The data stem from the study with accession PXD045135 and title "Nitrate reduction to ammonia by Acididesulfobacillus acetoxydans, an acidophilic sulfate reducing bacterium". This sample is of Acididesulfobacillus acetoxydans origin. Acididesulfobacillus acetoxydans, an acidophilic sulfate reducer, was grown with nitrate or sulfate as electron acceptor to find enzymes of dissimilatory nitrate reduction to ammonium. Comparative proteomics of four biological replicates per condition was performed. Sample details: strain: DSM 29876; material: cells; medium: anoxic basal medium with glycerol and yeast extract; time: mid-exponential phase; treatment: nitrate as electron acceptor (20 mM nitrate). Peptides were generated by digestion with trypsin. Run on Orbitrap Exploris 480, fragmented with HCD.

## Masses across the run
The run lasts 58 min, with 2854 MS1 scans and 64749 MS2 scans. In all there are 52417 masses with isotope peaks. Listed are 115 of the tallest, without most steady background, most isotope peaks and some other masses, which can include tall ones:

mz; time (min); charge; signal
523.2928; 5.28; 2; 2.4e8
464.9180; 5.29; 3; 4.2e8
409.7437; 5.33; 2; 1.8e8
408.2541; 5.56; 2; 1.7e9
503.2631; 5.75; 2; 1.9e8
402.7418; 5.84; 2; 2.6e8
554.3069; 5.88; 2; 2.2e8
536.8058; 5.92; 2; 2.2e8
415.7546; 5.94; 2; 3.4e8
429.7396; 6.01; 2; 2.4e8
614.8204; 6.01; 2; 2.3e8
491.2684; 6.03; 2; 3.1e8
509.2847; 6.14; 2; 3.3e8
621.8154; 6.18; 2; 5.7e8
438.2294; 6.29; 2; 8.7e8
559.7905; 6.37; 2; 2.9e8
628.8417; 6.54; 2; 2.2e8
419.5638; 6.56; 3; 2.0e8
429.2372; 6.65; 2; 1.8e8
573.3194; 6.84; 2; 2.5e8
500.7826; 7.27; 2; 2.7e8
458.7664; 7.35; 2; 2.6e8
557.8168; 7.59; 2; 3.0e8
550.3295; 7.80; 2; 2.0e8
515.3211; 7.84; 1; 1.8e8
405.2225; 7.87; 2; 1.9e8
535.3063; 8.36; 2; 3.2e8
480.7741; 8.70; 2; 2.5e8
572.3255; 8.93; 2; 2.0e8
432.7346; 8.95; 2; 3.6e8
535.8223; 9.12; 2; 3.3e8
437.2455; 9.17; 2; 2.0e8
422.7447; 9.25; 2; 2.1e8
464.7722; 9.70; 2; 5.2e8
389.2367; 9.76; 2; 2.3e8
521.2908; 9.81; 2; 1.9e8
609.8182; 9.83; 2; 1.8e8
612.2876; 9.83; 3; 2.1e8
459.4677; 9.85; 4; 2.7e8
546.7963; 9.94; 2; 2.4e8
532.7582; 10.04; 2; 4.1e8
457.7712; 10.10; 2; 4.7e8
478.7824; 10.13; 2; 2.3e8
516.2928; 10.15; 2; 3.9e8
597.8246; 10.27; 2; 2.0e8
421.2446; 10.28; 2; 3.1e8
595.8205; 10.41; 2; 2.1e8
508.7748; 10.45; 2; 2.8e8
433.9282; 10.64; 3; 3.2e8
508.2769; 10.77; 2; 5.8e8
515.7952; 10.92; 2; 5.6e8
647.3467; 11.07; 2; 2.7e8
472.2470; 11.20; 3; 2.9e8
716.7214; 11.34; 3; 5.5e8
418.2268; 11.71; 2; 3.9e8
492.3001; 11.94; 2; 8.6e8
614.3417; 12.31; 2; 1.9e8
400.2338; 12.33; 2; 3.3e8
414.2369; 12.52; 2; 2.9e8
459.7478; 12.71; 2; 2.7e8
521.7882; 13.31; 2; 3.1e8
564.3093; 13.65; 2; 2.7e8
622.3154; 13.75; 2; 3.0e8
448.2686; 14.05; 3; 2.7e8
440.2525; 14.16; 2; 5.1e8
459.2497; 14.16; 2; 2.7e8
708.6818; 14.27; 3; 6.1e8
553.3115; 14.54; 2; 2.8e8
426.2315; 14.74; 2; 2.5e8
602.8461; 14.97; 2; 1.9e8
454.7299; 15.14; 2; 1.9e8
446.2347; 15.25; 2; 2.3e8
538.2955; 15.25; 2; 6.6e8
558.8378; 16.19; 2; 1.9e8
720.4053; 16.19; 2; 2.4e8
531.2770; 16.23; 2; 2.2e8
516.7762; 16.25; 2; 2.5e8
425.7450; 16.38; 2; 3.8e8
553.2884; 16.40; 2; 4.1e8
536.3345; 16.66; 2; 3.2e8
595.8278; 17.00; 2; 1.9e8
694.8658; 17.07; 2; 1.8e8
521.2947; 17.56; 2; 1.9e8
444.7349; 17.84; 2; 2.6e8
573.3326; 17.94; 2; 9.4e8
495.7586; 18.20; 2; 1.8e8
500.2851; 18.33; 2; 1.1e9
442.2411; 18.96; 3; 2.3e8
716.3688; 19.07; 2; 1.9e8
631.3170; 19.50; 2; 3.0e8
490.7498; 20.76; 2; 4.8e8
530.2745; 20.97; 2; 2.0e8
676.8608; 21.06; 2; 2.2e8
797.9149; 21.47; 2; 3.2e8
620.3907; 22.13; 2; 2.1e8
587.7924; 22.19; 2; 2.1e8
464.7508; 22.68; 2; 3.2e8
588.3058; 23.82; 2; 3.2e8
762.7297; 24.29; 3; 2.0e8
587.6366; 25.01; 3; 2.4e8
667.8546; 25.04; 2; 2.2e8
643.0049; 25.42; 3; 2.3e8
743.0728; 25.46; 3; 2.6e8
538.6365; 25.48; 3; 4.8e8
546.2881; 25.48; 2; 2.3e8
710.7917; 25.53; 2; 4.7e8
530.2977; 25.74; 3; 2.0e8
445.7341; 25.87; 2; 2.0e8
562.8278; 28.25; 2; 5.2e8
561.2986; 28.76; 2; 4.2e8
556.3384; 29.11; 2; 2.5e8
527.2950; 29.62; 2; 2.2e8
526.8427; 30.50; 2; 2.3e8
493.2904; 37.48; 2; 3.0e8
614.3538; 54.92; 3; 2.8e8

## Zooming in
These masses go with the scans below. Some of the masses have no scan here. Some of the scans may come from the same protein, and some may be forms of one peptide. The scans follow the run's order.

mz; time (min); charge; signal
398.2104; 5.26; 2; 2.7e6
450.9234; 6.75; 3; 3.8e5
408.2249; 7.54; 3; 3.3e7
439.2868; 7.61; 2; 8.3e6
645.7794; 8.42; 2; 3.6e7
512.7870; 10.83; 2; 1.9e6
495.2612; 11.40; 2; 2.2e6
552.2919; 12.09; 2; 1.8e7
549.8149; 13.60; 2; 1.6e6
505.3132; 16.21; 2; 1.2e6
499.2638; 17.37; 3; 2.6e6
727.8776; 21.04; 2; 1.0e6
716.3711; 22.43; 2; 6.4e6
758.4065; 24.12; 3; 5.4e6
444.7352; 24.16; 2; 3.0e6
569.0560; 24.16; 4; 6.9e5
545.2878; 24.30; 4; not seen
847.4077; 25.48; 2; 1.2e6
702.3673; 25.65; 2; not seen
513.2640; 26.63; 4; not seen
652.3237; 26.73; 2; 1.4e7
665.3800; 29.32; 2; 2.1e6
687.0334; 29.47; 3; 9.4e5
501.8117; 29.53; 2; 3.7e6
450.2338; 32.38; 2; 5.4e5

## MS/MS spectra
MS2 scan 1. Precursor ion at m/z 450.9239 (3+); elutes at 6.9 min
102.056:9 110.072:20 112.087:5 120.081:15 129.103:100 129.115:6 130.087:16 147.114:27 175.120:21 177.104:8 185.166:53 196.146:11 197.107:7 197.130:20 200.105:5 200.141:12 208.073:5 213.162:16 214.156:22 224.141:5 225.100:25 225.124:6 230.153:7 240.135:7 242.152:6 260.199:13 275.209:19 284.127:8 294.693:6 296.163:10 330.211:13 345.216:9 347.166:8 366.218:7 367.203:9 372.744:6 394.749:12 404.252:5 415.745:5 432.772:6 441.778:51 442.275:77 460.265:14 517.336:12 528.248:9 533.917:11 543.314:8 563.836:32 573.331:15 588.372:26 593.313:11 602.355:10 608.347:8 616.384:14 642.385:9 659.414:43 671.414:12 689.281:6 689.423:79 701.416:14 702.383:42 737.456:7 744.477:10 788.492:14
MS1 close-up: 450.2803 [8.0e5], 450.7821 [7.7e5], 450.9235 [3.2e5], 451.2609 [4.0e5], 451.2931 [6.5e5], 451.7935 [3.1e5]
Proposed sequence: SHPDAVKEALRK (very likely, 90%)
Assignments:
* 147.114 = y1 +K
* 616.384 = y5
* 744.477 = y6 +K
* 372.744 = y6++
* 563.836 = y10++
* 225.100 = b2 +SH
* 129.103 = y1-H2O
* 130.087 = y1-NH3
* 200.141 = y3-NH3++
* 197.107 = a2
* 102.056 = immonium E
* 110.072 = immonium H
* 112.087 = immonium R-NH3
* 129.115 = immonium R

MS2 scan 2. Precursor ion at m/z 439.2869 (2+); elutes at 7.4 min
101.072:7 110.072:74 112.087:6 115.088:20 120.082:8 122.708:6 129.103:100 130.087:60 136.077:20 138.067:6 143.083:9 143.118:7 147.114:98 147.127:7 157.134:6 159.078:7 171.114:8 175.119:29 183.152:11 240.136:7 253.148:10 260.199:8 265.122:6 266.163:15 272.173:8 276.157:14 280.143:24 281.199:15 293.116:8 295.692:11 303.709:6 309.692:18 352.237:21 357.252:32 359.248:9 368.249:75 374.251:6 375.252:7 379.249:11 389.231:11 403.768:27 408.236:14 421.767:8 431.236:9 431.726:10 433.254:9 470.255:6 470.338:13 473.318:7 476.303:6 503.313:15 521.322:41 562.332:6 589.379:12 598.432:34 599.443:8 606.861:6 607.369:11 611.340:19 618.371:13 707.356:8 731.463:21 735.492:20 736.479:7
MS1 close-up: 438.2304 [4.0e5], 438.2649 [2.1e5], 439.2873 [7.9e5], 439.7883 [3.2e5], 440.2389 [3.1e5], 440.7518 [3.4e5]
Proposed sequence: AAHKLPIK (near certain, 99%)
Assignments:
* 147.114 = y1 +K
* 260.199 = y2 +I
* 357.252 = y3 +P
* 470.338 = y4 +L
* 598.432 = y5 +K
* 735.492 = y6 +H
* 368.249 = y6++
* 403.768 = y7++ +A
* 143.083 = b2 +AA
* 280.143 = b3 +H
* 408.236 = b4 +K
* 521.322 = b5 +L
* 618.371 = b6 +P
* 309.692 = b6++
* 731.463 = b7 +I
* 129.103 = y1-H2O
* 130.087 = y1-NH3
* 503.313 = b5-H2O
* 115.088 = a2
* 266.163 = int. HK
* 379.249 = int. HKL
* 476.303 = int. HKLP
* 110.072 = immonium H

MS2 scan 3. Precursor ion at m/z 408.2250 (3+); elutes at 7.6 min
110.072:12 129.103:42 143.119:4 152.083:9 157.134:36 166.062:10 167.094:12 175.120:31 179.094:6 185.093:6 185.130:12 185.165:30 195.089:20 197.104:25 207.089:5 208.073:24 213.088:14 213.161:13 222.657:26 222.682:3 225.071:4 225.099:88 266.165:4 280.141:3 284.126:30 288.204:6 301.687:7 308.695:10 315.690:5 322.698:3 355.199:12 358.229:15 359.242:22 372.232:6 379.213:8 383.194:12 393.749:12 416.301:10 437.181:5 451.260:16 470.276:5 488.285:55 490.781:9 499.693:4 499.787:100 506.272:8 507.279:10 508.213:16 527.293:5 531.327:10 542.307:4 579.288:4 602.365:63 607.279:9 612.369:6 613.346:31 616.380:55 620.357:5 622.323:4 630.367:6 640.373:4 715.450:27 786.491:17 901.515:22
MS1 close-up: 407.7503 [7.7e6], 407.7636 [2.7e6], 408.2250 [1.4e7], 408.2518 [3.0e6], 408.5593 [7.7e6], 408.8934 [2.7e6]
Compared with scan 1, the neutral mass is about 128.10 Da lighter. Shared peaks include that scan's b2. Moved by the same mass, divided by the ion's charge: scan 1's y5 to 488.285 (y4 here), y6 to 616.380 (y5 here), y6++ to 308.695 (y5++ here), y10++ to 499.787 (y9++ here).
Proposed sequence: SHPDAVKEALR (near certain, 99%)
Assignments:
* 175.120 = y1 +R
* 288.204 = y2 +L
* 359.242 = y3 +A
* 488.285 = y4 +E
* 616.380 = y5 +K
* 308.695 = y5++
* 715.450 = y6 +V
* 358.229 = y6++
* 786.491 = y7 +A
* 393.749 = y7++
* 901.515 = y8 +D
* 451.260 = y8++
* 499.787 = y9++ +P
* 379.213 = y10+++ +H
* 225.099 = b2 +SH
* 437.181 = b4 +PD
* 508.213 = b5 +A
* 470.276 = y4-H2O
* 490.781 = y9-H2O++
* 207.089 = b2-H2O
* 197.104 = a2
* 157.134 = int. AL-CO
* 185.093 = int. PD-CO
* 185.130 = int. AL
* 213.088 = int. PD
* 284.126 = int. PDA
* 383.194 = int. PDAV
* 110.072 = immonium H

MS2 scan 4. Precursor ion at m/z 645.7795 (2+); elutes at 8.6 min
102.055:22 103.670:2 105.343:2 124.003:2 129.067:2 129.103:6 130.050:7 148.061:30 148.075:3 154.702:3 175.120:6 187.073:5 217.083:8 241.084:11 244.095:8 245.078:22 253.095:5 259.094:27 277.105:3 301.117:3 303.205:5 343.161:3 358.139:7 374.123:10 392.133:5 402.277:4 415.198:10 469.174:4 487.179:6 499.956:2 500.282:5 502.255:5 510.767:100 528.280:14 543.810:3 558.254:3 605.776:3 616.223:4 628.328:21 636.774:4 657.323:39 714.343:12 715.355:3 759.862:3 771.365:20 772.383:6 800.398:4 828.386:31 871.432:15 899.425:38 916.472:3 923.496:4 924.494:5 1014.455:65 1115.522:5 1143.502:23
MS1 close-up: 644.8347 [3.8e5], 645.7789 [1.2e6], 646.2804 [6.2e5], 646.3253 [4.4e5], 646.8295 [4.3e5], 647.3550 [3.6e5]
Proposed sequence: REELEGGGADEE (near certain, 99%)
Assignments:
* 148.061 = y1 +E
* 277.105 = y2 +E
* 392.133 = y3 +D
* 415.198 = b3 +REE
* 528.280 = b4 +L
* 657.323 = b5 +E
* 714.343 = b6 +G
* 771.365 = b7 +G
* 828.386 = b8 +G
* 899.425 = b9 +A
* 1014.455 = b10 +D
* 1143.502 = b11 +E
* 130.050 = y1-H2O
* 259.094 = y2-H2O
* 374.123 = y3-H2O
* 616.223 = y7-H2O
* 500.282 = a4
* 800.398 = a8
* 871.432 = a9
* 636.774 = precursor-H2O++
* 129.067 = int. GA
* 187.073 = int. EG
* 217.083 = int. DE-CO
* 244.095 = int. EGG
* 245.078 = int. DE
* 301.117 = int. EGGG
* 102.055 = immonium E

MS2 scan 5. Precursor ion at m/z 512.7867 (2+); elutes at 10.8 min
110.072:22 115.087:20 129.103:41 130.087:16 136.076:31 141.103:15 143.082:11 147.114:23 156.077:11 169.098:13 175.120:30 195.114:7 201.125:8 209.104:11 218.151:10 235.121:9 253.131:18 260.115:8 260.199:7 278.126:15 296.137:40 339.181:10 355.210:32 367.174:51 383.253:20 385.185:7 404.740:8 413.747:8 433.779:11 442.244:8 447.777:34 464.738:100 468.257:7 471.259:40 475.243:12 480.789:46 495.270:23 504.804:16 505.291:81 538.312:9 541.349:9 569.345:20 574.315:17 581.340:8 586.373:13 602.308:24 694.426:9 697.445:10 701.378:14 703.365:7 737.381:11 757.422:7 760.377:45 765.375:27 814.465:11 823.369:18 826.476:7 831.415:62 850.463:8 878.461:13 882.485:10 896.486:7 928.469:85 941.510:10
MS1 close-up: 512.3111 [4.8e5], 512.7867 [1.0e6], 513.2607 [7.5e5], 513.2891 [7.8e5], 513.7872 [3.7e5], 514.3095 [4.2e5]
Proposed sequence: AAGMLISPHK (very likely, 85%) or something unlisted (long shot, 15%)
Assignments:
* 147.114 = y1 +K
* 468.257 = y4 +SPH
* 581.340 = y5 +I
* 694.426 = y6 +L
* 882.485 = y8 +GM
* 143.082 = b2 +AA
* 878.461 = b9
* 129.103 = y1-H2O
* 130.087 = y1-NH3
* 115.087 = a2
* 850.463 = a9
* 110.072 = immonium H

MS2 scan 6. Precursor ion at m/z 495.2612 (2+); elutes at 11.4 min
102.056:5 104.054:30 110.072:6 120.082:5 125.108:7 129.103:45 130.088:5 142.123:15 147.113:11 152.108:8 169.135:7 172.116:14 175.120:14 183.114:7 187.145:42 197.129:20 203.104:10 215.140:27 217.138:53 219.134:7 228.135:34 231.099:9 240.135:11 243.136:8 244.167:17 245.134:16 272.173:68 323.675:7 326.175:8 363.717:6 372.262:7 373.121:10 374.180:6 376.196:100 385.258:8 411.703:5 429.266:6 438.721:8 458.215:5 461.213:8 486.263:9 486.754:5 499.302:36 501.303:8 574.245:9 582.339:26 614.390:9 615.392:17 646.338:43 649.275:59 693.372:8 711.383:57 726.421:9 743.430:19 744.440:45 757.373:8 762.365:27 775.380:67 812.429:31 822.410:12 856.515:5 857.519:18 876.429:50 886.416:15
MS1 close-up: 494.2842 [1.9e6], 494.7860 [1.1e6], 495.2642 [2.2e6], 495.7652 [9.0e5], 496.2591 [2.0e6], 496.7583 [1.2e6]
Proposed sequence: LTEM[Oxidation]NLPR (near certain, 99%)
Assignments:
* 175.120 = y1 +R
* 272.173 = y2 +P
* 385.258 = y3 +L
* 499.302 = y4 +N
* 646.338 = y5 +M[Oxidation]
* 323.675 = y5++
* 775.380 = y6 +E
* 876.429 = y7 +T
* 438.721 = y7++
* 215.140 = b2 +LT
* 582.339 = y5-CH4SO
* 711.383 = y6-CH4SO
* 757.373 = y6-H2O
* 812.429 = y7-CH4SO
* 197.129 = b2-H2O
* 326.175 = b3-H2O
* 187.145 = a2
* 102.056 = immonium E
* 104.054 = immonium M

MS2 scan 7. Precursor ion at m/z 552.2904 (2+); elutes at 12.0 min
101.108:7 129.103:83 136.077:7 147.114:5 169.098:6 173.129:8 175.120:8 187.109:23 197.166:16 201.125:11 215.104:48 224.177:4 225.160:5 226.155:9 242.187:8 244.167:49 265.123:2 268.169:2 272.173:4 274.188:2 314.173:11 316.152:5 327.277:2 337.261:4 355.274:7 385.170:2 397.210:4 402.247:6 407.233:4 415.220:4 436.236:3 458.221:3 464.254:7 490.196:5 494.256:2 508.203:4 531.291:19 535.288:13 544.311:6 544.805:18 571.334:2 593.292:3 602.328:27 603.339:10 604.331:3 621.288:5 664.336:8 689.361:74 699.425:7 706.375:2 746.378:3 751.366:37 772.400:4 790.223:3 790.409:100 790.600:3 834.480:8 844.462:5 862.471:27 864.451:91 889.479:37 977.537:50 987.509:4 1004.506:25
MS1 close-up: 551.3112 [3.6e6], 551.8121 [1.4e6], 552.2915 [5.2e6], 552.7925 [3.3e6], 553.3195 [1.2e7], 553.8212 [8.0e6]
Proposed sequence: VDVTSAEQVR (near certain, 99%)
Assignments:
* 175.120 = y1 +R
* 274.188 = y2 +V
* 402.247 = y3 +Q
* 531.291 = y4 +E
* 602.328 = y5 +A
* 689.361 = y6 +S
* 790.409 = y7 +T
* 889.479 = y8 +V
* 1004.506 = y9 +D
* 215.104 = b2 +VD
* 314.173 = b3 +V
* 415.220 = b4 +T
* 772.400 = y7-H2O
* 436.236 = y8-H2O++
* 397.210 = b4-H2O
* 187.109 = a2
* 173.129 = int. VT-CO
* 201.125 = int. VT
* 316.152 = int. DVT

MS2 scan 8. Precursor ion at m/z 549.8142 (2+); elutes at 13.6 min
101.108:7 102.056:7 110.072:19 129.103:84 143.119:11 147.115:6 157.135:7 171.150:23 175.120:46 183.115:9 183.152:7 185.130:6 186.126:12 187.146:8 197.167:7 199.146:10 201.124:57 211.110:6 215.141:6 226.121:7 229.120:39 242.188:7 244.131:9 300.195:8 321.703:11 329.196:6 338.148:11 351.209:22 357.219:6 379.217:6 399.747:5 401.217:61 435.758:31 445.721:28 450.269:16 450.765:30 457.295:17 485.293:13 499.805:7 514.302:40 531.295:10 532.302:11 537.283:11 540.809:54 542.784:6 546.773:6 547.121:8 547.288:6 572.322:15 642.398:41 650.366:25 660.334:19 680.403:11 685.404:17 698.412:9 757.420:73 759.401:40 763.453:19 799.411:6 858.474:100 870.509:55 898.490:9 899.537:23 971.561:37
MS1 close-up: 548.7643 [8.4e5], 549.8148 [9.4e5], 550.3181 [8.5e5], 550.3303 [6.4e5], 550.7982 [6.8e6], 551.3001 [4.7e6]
Proposed sequence: EVLDKLPER (near certain, 99%)
Assignments:
* 175.120 = y1 +R
* 401.217 = y3 +PE
* 514.302 = y4 +L
* 642.398 = y5 +K
* 321.703 = y5++
* 757.420 = y6 +D
* 379.217 = y6++
* 870.509 = y7 +L
* 435.758 = y7++
* 485.293 = y8++ +V
* 229.120 = b2 +EV
* 698.412 = b6
* 211.110 = b2-H2O
* 680.403 = b6-H2O
* 102.056 = a1
* 201.124 = a2
* 540.809 = precursor-H2O++
* 244.131 = int. DK
* 101.108 = immonium K
Apparently also in the isolation window: KIVVEENIR, 2+, precursor 550.33. Ions: b2 242.188, y4 531.295, y5 660.334, y6 759.401, y7 858.474, y8 971.561

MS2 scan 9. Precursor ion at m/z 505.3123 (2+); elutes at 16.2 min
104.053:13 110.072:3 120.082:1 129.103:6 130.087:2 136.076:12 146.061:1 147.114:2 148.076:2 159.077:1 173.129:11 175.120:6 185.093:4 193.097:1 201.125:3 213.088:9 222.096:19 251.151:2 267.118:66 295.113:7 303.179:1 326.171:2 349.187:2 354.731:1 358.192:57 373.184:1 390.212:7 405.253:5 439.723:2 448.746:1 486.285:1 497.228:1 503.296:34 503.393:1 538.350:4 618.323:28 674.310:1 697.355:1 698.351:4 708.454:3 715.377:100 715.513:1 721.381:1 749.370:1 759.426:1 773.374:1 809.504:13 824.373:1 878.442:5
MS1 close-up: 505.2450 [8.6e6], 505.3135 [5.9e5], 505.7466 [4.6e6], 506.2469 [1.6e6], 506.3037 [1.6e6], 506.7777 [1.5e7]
Proposed sequence: TVTGIHILR (very likely, 90%)
Assignments:
* 175.120 = y1 +R
* 538.350 = y4 +HIL
* 708.454 = y6 +GI
* 354.731 = y6++
* 809.504 = y7 +T
* 405.253 = y7++
* 201.125 = b2 +TV
* 173.129 = a2
* 110.072 = immonium H
Apparently also in the isolation window: MYPDLSQR, 2+, precursor 505.25. Ions: b2 295.113, y2 303.179, y3 390.212, y4 503.296, y5 618.323, y6 715.377, y7 878.442

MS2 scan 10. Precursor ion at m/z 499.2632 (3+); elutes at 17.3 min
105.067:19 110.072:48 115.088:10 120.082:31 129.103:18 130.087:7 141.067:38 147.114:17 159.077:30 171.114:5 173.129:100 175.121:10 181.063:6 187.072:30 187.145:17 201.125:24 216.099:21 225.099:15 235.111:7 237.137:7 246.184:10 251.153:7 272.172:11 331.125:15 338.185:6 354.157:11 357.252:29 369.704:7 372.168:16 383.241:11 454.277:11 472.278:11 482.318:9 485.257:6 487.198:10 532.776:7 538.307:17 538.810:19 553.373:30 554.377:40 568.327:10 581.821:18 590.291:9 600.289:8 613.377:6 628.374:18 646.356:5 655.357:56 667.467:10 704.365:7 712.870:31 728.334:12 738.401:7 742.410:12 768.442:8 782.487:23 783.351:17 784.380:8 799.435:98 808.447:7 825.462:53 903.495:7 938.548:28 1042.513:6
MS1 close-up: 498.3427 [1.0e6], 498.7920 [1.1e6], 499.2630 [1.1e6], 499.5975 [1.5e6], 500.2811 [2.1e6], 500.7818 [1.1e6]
Proposed sequence: ADFSHLGLSNAHVK (near certain, 99%)
Assignments:
* 147.114 = y1 +K
* 246.184 = y2 +V
* 383.241 = y3 +H
* 454.277 = y4 +A
* 568.327 = y5 +N
* 655.357 = y6 +S
* 768.442 = y7 +L
* 825.462 = y8 +G
* 938.548 = y9 +L
* 538.307 = y10++ +H
* 581.821 = y11++ +S
* 712.870 = y13++ +DF
* 187.072 = b2 +AD
* 728.334 = b7
* 1042.513 = b10 +LSN
* 129.103 = y1-H2O
* 130.087 = y1-NH3
* 808.447 = y8-NH3
* 646.356 = y12-H2O++
* 704.365 = y13-NH3++
* 159.077 = a2
* 338.185 = int. SHL
* 354.157 = int. FSH-H2O
* 372.168 = int. FSH
* 485.257 = int. FSHL
* 487.198 = int. DFSH
* 110.072 = immonium H
* 120.082 = immonium F
* 538.810 = y10++ iso1

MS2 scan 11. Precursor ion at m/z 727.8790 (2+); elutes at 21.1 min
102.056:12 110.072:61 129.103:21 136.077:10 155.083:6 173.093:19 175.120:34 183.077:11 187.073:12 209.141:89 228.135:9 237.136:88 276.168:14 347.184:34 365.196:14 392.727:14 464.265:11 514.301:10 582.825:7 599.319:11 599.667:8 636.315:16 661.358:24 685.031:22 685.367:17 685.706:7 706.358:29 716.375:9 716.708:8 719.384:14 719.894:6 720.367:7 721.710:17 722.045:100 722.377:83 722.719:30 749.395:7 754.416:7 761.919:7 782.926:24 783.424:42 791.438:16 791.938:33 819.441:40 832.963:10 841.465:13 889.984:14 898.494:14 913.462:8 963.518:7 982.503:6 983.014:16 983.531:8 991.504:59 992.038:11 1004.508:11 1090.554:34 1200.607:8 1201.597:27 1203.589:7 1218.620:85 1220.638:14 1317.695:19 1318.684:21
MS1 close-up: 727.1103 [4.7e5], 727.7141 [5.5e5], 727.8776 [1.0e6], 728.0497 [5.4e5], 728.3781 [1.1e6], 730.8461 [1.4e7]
Proposed sequence: HVQVGDIPFGETR (near certain, 99%)
Assignments:
* 175.120 = y1 +R
* 276.168 = y2 +T
* 706.358 = y6
* 819.441 = y7 +I
* 1090.554 = y10 +VGD
* 1218.620 = y11 +Q
* 1317.695 = y12 +V
* 237.136 = b2 +HV
* 365.196 = b3 +Q
* 464.265 = b4 +V
* 636.315 = b6 +GD
* 749.395 = b7 +I
* 1200.607 = y11-H2O
* 1201.597 = y11-NH3
* 347.184 = b3-H2O
* 209.141 = a2
* 187.073 = int. GE
* 228.135 = int. VQ
* 102.056 = immonium E
* 110.072 = immonium H

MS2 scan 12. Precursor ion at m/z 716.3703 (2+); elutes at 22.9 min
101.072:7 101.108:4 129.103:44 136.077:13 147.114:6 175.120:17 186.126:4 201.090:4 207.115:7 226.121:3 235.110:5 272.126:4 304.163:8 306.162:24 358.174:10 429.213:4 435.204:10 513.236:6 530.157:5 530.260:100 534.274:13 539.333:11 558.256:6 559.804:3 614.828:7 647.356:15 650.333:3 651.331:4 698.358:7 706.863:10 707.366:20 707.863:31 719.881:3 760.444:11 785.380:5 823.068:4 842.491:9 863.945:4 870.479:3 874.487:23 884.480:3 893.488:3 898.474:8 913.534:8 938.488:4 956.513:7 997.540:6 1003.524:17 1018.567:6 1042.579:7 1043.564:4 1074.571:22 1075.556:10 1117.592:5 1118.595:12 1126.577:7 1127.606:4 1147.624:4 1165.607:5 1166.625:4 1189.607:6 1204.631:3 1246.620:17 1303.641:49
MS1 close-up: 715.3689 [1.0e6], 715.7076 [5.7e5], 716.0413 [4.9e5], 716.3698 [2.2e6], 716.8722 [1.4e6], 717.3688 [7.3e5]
Proposed sequence: KGGDAENLIVEMR (near certain, 99%)
Assignments:
* 175.120 = y1 +R
* 306.162 = y2 +M
* 435.204 = y3 +E
* 534.274 = y4 +V
* 647.356 = y5 +I
* 760.444 = y6 +L
* 874.487 = y7 +N
* 1003.524 = y8 +E
* 1074.571 = y9 +A
* 1189.607 = y10 +D
* 1246.620 = y11 +G
* 1303.641 = y12 +G
* 186.126 = b2 +KG
* 358.174 = b4 +GD
* 429.213 = b5 +A
* 558.256 = b6 +E
* 785.380 = b8 +NL
* 898.474 = b9 +I
* 997.540 = b10 +V
* 1126.577 = b11 +E
* 226.121 = b3-NH3
* 101.108 = a1
* 530.260 = a6
* 870.479 = a9
* 707.366 = precursor-H2O++
* 707.863 = precursor-NH3++
* 201.090 = int. AE

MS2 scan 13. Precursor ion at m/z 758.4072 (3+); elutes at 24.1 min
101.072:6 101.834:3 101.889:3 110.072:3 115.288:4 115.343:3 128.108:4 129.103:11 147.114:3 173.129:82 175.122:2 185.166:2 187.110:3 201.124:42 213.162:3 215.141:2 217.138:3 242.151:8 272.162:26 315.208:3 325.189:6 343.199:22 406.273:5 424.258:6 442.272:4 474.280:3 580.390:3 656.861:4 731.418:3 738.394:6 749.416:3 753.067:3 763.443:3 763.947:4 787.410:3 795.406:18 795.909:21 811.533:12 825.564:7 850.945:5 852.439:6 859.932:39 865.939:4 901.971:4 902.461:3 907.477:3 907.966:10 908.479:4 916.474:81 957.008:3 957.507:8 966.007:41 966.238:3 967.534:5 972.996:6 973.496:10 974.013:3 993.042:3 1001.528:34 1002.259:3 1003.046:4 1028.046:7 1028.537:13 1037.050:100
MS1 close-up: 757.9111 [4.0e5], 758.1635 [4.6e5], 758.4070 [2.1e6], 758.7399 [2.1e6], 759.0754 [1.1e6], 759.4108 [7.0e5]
Proposed sequence: TVAAVLENYQEEDGRVRVPK (near certain, 99%)
Assignments:
* 147.114 = y1 +K
* 811.533 = y7
* 406.273 = y7++
* 656.861 = y11++
* 738.394 = y12++ +Y
* 795.406 = y13++ +N
* 859.932 = y14++ +E
* 916.474 = y15++ +L
* 966.007 = y16++ +V
* 1001.528 = y17++ +A
* 1037.050 = y18++ +A
* 201.124 = b2 +TV
* 272.162 = b3 +A
* 343.199 = b4 +A
* 442.272 = b5 +V
* 129.103 = y1-H2O
* 907.477 = y15-H2O++
* 907.966 = y15-NH3++
* 957.008 = y16-H2O++
* 957.507 = y16-NH3++
* 1028.046 = y18-H2O++
* 1028.537 = y18-NH3++
* 325.189 = b4-H2O
* 424.258 = b5-H2O
* 173.129 = a2
* 185.166 = int. VL-CO
* 213.162 = int. VL
* 242.151 = int. VAA
* 101.072 = immonium Q
* 795.909 = y13++ iso1

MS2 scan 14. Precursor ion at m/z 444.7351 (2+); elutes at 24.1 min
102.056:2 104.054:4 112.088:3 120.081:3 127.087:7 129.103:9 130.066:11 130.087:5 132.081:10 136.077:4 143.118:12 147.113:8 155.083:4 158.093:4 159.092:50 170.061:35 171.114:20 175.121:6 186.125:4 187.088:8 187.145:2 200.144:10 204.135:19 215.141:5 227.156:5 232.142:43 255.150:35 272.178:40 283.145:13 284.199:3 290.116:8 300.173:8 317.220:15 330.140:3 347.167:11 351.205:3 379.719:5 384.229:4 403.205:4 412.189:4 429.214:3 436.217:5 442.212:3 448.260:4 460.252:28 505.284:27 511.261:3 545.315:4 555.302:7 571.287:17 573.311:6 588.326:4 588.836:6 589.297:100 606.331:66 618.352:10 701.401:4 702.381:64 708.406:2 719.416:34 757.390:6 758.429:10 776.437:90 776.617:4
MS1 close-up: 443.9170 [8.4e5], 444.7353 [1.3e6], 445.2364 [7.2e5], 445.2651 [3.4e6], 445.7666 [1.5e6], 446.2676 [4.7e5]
Proposed sequence: WLEIDGR (near certain, 99%)
Assignments:
* 175.121 = y1 +R
* 232.142 = y2 +G
* 347.167 = y3 +D
* 460.252 = y4 +I
* 589.297 = y5 +E
* 702.381 = y6 +L
* 300.173 = b2 +WL
* 429.214 = b3 +E
* 158.093 = y1-NH3
* 330.140 = y3-NH3
* 571.287 = y5-H2O
* 272.178 = a2
* 436.217 = precursor-NH3++
* 102.056 = immonium E
* 112.088 = immonium R-NH3
* 159.092 = immonium W

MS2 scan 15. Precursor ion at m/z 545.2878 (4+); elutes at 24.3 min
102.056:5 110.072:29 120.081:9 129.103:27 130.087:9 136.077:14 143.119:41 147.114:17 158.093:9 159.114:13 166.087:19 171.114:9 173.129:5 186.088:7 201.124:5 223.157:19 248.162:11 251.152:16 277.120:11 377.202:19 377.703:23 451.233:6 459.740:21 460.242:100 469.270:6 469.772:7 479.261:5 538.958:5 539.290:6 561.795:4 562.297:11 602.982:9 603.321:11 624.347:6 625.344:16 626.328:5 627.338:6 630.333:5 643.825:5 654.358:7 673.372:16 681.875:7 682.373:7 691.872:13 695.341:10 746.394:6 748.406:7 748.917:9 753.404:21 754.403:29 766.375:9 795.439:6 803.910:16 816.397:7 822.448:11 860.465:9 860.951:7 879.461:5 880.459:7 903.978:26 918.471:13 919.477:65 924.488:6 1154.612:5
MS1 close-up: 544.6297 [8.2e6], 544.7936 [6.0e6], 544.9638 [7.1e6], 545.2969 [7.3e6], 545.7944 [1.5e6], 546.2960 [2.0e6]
Proposed sequence: NASVSLDEFLQKEEERRK (very likely, 90%)
Assignments:
* 147.114 = y1 +K
* 681.875 = y10++
* 746.394 = y11++ +E
* 803.910 = y12++ +D
* 860.465 = y13++ +L
* 903.978 = y14++ +S
* 602.982 = y14+++
* 186.088 = b2 +NA
* 129.103 = y1-H2O
* 130.087 = y1-NH3
* 479.261 = y7-NH3++
* 673.372 = y10-NH3++
* 158.093 = a2
* 102.056 = immonium E
* 120.081 = immonium F
* 603.321 = y14+++ iso1
* 682.373 = y10++ iso1

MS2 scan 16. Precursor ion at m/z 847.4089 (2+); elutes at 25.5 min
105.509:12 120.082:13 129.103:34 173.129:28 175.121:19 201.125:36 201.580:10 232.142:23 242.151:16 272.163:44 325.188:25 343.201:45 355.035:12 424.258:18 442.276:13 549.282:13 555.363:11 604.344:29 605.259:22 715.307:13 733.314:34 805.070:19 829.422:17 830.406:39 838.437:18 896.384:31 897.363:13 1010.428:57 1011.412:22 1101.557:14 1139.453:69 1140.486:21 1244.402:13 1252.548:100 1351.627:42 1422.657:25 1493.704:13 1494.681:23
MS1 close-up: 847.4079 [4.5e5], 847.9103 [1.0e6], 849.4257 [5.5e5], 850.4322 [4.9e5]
Relative to scan 13, this peptide measures about 579.40 Da lighter. The peaks in common include that scan's b2, b3, b4 and b5. Moved by the same mass: that scan's y7 to 232.142 (y2 here).
Proposed sequence: TVAAVLENYQEEDGR (near certain, 99%)
Assignments:
* 175.121 = y1 +R
* 232.142 = y2 +G
* 605.259 = y5 +EED
* 733.314 = y6 +Q
* 896.384 = y7 +Y
* 1010.428 = y8 +N
* 1139.453 = y9 +E
* 1252.548 = y10 +L
* 1351.627 = y11 +V
* 1422.657 = y12 +A
* 1493.704 = y13 +A
* 201.125 = b2 +TV
* 272.163 = b3 +A
* 343.201 = b4 +A
* 442.276 = b5 +V
* 555.363 = b6 +L
* 715.307 = y6-H2O
* 325.188 = b4-H2O
* 424.258 = b5-H2O
* 173.129 = a2
* 242.151 = int. VAA

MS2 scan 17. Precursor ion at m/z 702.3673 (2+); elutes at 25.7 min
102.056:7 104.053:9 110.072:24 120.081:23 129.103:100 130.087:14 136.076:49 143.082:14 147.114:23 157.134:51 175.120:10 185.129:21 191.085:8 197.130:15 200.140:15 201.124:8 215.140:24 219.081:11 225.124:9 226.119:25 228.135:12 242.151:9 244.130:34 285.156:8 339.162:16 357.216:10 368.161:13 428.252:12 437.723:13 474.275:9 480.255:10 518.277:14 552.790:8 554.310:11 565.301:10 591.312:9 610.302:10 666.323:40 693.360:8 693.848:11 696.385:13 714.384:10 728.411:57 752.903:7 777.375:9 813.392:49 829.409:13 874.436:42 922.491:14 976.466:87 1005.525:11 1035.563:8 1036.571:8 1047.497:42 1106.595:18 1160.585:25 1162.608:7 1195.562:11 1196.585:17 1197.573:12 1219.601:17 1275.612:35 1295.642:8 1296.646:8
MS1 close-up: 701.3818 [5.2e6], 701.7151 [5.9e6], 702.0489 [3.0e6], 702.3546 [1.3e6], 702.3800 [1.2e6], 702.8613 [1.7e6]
Proposed sequence: AIDKFDFTYGVK (near certain, 99%)
Assignments:
* 147.114 = y1 +K
* 714.384 = y6
* 829.409 = y7 +D
* 552.790 = y9++ +KF
* 1219.601 = y10 +D
* 610.302 = y10++
* 185.129 = b2 +AI
* 428.252 = b4 +DK
* 129.103 = y1-H2O
* 130.087 = y1-NH3
* 157.134 = a2
* 693.360 = precursor-H2O++
* 693.848 = precursor-NH3++
* 120.081 = immonium F
* 136.076 = immonium Y
Apparently also in the isolation window: KDLAYFGEFGTR, 2+, precursor 702.36. Ions: y1 175.120, b2 244.130, b3 357.216, y4 480.255, b5 591.312, y6 666.323, y7 813.392, y9 1047.497

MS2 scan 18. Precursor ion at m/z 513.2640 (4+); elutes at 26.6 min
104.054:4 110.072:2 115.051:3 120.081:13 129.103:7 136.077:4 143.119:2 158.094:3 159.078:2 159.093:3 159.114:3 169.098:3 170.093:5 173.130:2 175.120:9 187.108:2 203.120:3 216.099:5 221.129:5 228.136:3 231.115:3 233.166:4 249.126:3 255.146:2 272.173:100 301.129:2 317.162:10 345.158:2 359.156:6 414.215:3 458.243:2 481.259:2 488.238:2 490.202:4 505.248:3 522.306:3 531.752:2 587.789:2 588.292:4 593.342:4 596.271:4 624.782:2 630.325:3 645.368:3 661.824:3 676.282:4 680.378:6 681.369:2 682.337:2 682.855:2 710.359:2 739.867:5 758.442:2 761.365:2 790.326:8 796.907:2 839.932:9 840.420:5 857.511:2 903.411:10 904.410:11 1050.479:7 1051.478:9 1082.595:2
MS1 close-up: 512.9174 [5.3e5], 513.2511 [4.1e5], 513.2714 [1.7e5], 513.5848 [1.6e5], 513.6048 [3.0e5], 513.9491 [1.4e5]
Proposed sequence: NASVSLDEFLQKEEERR (toss-up, 60%) or something unlisted (toss-up, 40%)
Assignments:
* 175.120 = y1 +R
* 739.867 = y11++
* 839.932 = y13++ +SL
* 158.094 = a2
* 120.081 = immonium F

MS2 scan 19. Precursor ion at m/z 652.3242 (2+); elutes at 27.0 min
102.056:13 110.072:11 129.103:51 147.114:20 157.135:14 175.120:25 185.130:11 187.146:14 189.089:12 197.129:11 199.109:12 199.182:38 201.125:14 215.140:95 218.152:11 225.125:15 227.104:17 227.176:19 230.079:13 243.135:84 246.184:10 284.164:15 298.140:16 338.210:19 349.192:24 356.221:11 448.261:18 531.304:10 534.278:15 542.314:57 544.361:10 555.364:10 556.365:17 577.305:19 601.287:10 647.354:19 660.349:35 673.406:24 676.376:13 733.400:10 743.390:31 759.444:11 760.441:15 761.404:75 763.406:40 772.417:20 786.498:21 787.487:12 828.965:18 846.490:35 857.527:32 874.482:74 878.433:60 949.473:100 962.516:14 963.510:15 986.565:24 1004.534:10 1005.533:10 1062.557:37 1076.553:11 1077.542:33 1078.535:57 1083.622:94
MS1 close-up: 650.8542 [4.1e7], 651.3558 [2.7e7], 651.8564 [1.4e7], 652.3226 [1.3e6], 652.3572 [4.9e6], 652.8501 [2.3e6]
Against scan 12, the neutral mass is about 128.09 Da lighter. The peaks in common include that scan's y1, y4, y5, y6 and y7. Shifted by that mass: scan 12's b4 to 230.079 (b3 here).
Proposed sequence: GGDAENLIVEMR (very likely, 90%)
Assignments:
* 175.120 = y1 +R
* 534.278 = y4 +VEM
* 647.354 = y5 +I
* 760.441 = y6 +L
* 874.482 = y7 +N
* 230.079 = b3 +GGD
* 102.056 = immonium E
Apparently also in the isolation window: ELIADSVEVMAK, 2+, precursor 652.85. Ions: y1 147.114, y2 218.152, b2 243.135, y3 349.192, b3 356.221, y4 448.261, y5 577.305, y6 676.376, y7 763.406, y8 878.433, y9 949.473, y10 1062.557

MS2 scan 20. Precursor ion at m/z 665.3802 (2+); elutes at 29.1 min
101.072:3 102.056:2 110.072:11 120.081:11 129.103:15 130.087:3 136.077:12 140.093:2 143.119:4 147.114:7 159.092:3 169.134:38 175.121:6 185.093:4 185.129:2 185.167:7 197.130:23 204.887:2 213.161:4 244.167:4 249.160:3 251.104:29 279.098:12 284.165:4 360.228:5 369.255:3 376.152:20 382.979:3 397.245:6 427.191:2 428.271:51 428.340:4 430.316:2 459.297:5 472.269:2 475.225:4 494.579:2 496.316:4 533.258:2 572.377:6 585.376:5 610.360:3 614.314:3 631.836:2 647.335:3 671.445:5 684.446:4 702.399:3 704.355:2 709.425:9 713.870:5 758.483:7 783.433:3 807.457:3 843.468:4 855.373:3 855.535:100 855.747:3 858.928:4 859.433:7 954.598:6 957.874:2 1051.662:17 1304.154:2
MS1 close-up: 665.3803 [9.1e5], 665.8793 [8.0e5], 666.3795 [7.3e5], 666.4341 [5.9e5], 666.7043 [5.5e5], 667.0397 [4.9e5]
Proposed sequence: DYPVPSVIVNVK (near certain, 99%)
Assignments:
* 147.114 = y1 +K
* 360.228 = y3 +NV
* 459.297 = y4 +V
* 572.377 = y5 +I
* 671.445 = y6 +V
* 758.483 = y7 +S
* 855.535 = y8 +P
* 428.271 = y8++
* 954.598 = y9 +V
* 1051.662 = y10 +P
* 279.098 = b2 +DY
* 376.152 = b3 +P
* 475.225 = b4 +V
* 129.103 = y1-H2O
* 130.087 = y1-NH3
* 251.104 = a2
* 169.134 = int. PV-CO
* 185.093 = int. PS
* 185.167 = int. VI-CO
* 197.130 = int. PV
* 213.161 = int. VI
* 397.245 = int. PSVI
* 496.316 = int. PSVIV
* 610.360 = int. PSVIVN
* 136.077 = immonium Y

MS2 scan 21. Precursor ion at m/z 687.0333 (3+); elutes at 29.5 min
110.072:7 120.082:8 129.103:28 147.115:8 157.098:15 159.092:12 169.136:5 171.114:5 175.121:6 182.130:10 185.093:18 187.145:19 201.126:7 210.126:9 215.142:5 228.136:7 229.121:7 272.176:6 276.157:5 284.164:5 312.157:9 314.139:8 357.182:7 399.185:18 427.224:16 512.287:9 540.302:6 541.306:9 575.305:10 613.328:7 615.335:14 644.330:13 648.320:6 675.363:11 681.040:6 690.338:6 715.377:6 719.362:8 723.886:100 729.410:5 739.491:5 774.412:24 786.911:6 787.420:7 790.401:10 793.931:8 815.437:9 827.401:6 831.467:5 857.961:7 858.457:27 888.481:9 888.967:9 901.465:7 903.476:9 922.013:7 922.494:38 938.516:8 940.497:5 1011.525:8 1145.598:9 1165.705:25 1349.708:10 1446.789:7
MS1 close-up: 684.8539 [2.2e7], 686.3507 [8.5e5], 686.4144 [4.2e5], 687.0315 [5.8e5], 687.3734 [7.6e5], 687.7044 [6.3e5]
Proposed sequence: SPVDITPPQLALHDLGEEK (near certain, 99%)
Assignments:
* 147.115 = y1 +K
* 276.157 = y2 +E
* 575.305 = y5 +LGE
* 690.338 = y6 +D
* 827.401 = y7 +H
* 940.497 = y8 +L
* 1011.525 = y9 +A
* 1349.708 = y12 +PQL
* 675.363 = y12++
* 1446.789 = y13 +P
* 723.886 = y13++
* 774.412 = y14++ +T
* 888.481 = y16++ +DI
* 185.093 = b2 +SP
* 284.164 = b3 +V
* 399.185 = b4 +D
* 613.328 = b6 +IT
* 129.103 = y1-H2O
* 715.377 = y13-NH3++
* 157.098 = a2
* 681.040 = precursor-H2O+++
* 312.157 = int. PVD
* 427.224 = int. DITP
* 110.072 = immonium H

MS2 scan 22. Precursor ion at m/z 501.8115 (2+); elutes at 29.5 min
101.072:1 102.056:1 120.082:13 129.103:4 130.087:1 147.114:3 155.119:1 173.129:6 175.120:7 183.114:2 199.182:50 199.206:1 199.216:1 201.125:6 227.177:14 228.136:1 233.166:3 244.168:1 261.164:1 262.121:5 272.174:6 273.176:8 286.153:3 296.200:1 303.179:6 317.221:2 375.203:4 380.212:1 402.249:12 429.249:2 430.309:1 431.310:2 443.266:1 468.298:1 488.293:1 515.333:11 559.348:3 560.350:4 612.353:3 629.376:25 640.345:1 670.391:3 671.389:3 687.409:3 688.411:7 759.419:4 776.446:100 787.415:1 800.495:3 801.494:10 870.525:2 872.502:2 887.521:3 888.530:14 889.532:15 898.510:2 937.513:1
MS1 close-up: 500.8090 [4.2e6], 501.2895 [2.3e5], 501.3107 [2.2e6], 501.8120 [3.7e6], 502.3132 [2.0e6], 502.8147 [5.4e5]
Proposed sequence: LIFNLVQR (near certain, 99%)
Assignments:
* 175.120 = y1 +R
* 303.179 = y2 +Q
* 402.249 = y3 +V
* 515.333 = y4 +L
* 629.376 = y5 +N
* 776.446 = y6 +F
* 889.532 = y7 +I
* 227.177 = b2 +LI
* 488.293 = b4 +FN
* 286.153 = y2-NH3
* 612.353 = y5-NH3
* 759.419 = y6-NH3
* 380.212 = y6-NH3++
* 872.502 = y7-NH3
* 199.182 = a2
* 228.136 = int. NL
* 233.166 = int. IF-CO
* 261.164 = int. IF
* 262.121 = int. FN
* 375.203 = int. IFN
* 101.072 = immonium Q
* 120.082 = immonium F
Apparently also in the isolation window: LSLQELGLK, 2+, precursor 500.81. Ions: y1 147.114, b2 201.125, y3 317.221, y5 559.348, y6 687.409, y7 800.495, y8 887.521

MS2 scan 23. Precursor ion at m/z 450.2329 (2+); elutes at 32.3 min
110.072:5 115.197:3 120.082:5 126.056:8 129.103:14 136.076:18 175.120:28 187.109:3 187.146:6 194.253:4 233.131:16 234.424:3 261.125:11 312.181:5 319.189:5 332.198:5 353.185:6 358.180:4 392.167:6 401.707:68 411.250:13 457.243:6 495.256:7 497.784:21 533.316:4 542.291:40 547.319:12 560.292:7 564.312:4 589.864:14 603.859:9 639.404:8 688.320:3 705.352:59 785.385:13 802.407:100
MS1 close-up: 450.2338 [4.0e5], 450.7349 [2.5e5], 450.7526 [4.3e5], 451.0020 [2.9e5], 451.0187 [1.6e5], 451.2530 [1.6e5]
Proposed sequence: PPYMVHR (near certain, 99%)
Assignments:
* 175.120 = y1 +R
* 312.181 = y2 +H
* 411.250 = y3 +V
* 542.291 = y4 +M
* 705.352 = y5 +Y
* 353.185 = y5++
* 802.407 = y6 +P
* 401.707 = y6++
* 358.180 = b3 +PPY
* 688.320 = y5-NH3
* 785.385 = y6-NH3
* 233.131 = int. PY-CO
* 261.125 = int. PY
* 392.167 = int. PYM
* 110.072 = immonium H
* 136.076 = immonium Y

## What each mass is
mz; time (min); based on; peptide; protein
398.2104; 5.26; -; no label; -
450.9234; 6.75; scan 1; SHPDAVKEALRK; serS
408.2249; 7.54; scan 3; SHPDAVKEALR; serS
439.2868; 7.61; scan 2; AAHKLPIK; rplP
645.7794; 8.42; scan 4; REELEGGGADEE; rplP
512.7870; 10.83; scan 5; AAGMLISPHK; DUF1440 domain-containing protein (A0A8S0W899)
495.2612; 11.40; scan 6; LTEM[Oxidation]NLPR; RNA polymerase sigma factor (A0A8S0XC67)
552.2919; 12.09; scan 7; VDVTSAEQVR; Flagellar motor switch FliN/Type III secretion HrcQb (A0A8S0X717)
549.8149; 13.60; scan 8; EVLDKLPER; RNA polymerase sigma factor (A0A8S0XC67)
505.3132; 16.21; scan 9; TVTGIHILR; MCRA family (A0A8S0W4C8)
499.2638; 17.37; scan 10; ADFSHLGLSNAHVK; MCRA family (A0A8S0W4C8)
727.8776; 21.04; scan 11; HVQVGDIPFGETR; Soluble lytic murein transglycosylase-like protein (A0A8S0XYK3)
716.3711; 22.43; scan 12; KGGDAENLIVEMR; serS
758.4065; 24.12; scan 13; TVAAVLENYQEEDGRVRVPK; serS
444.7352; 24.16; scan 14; WLEIDGR; DUF1440 domain-containing protein (A0A8S0W899)
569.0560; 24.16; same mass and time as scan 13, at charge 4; TVAAVLENYQEEDGRVRVPK; serS
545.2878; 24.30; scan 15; NASVSLDEFLQKEEERRK; serS
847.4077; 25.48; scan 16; TVAAVLENYQEEDGR; serS
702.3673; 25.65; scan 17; AIDKFDFTYGVK; RNA polymerase sigma factor (A0A8S0XC67)
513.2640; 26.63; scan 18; NASVSLDEFLQKEEERR (uncertain); serS, if the peptide is right
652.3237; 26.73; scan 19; GGDAENLIVEMR; serS
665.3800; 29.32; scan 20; DYPVPSVIVNVK; Flagellar motor switch FliN/Type III secretion HrcQb (A0A8S0X717)
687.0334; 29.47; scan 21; SPVDITPPQLALHDLGEEK; Flagellar motor switch FliN/Type III secretion HrcQb (A0A8S0X717)
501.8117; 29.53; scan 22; LIFNLVQR; RNA polymerase sigma factor (A0A8S0XC67)
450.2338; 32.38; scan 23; PPYMVHR; serS

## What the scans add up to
- Scans 1, 3, 12, 13, 15, 16, 19 and 23: 8 peptides of Serine--tRNA ligase (serS, A0A8S0W1T1). These scans cover residues 9-20, 22-39, 64-76, 194-200 and 390-409 of its 421 residues. Scan 18 may belong here too.
- Scans 2 and 4: 2 peptides of Large ribosomal subunit protein uL16 (rplP, A0A8S0W1Z0). These scans cover residues 121-128 and 134-145 of its 145 residues.
- Scans 5 and 14: 2 peptides of DUF1440 domain-containing protein (DEACI_0773, A0A8S0W899). These scans cover residues 35-41 and 44-53 of its 186 residues.
- Scans 6, 8, 17 and 22: 4 peptides of RNA polymerase sigma factor (DEACI_2546, A0A8S0XC67). These scans cover residues 5-12, 46-53, 75-86 and 202-210 of its 262 residues.
- Scans 7, 20 and 21: 3 peptides of Flagellar motor switch FliN/Type III secretion HrcQb (DEACI_0262, A0A8S0X717). These scans cover residues 72-81, 83-94 and 160-178 of its 436 residues.
- Scans 9 and 10: 2 peptides of MCRA family (DEACI_2923, A0A8S0W4C8). These scans cover residues 129-142 and 257-265 of its 567 residues.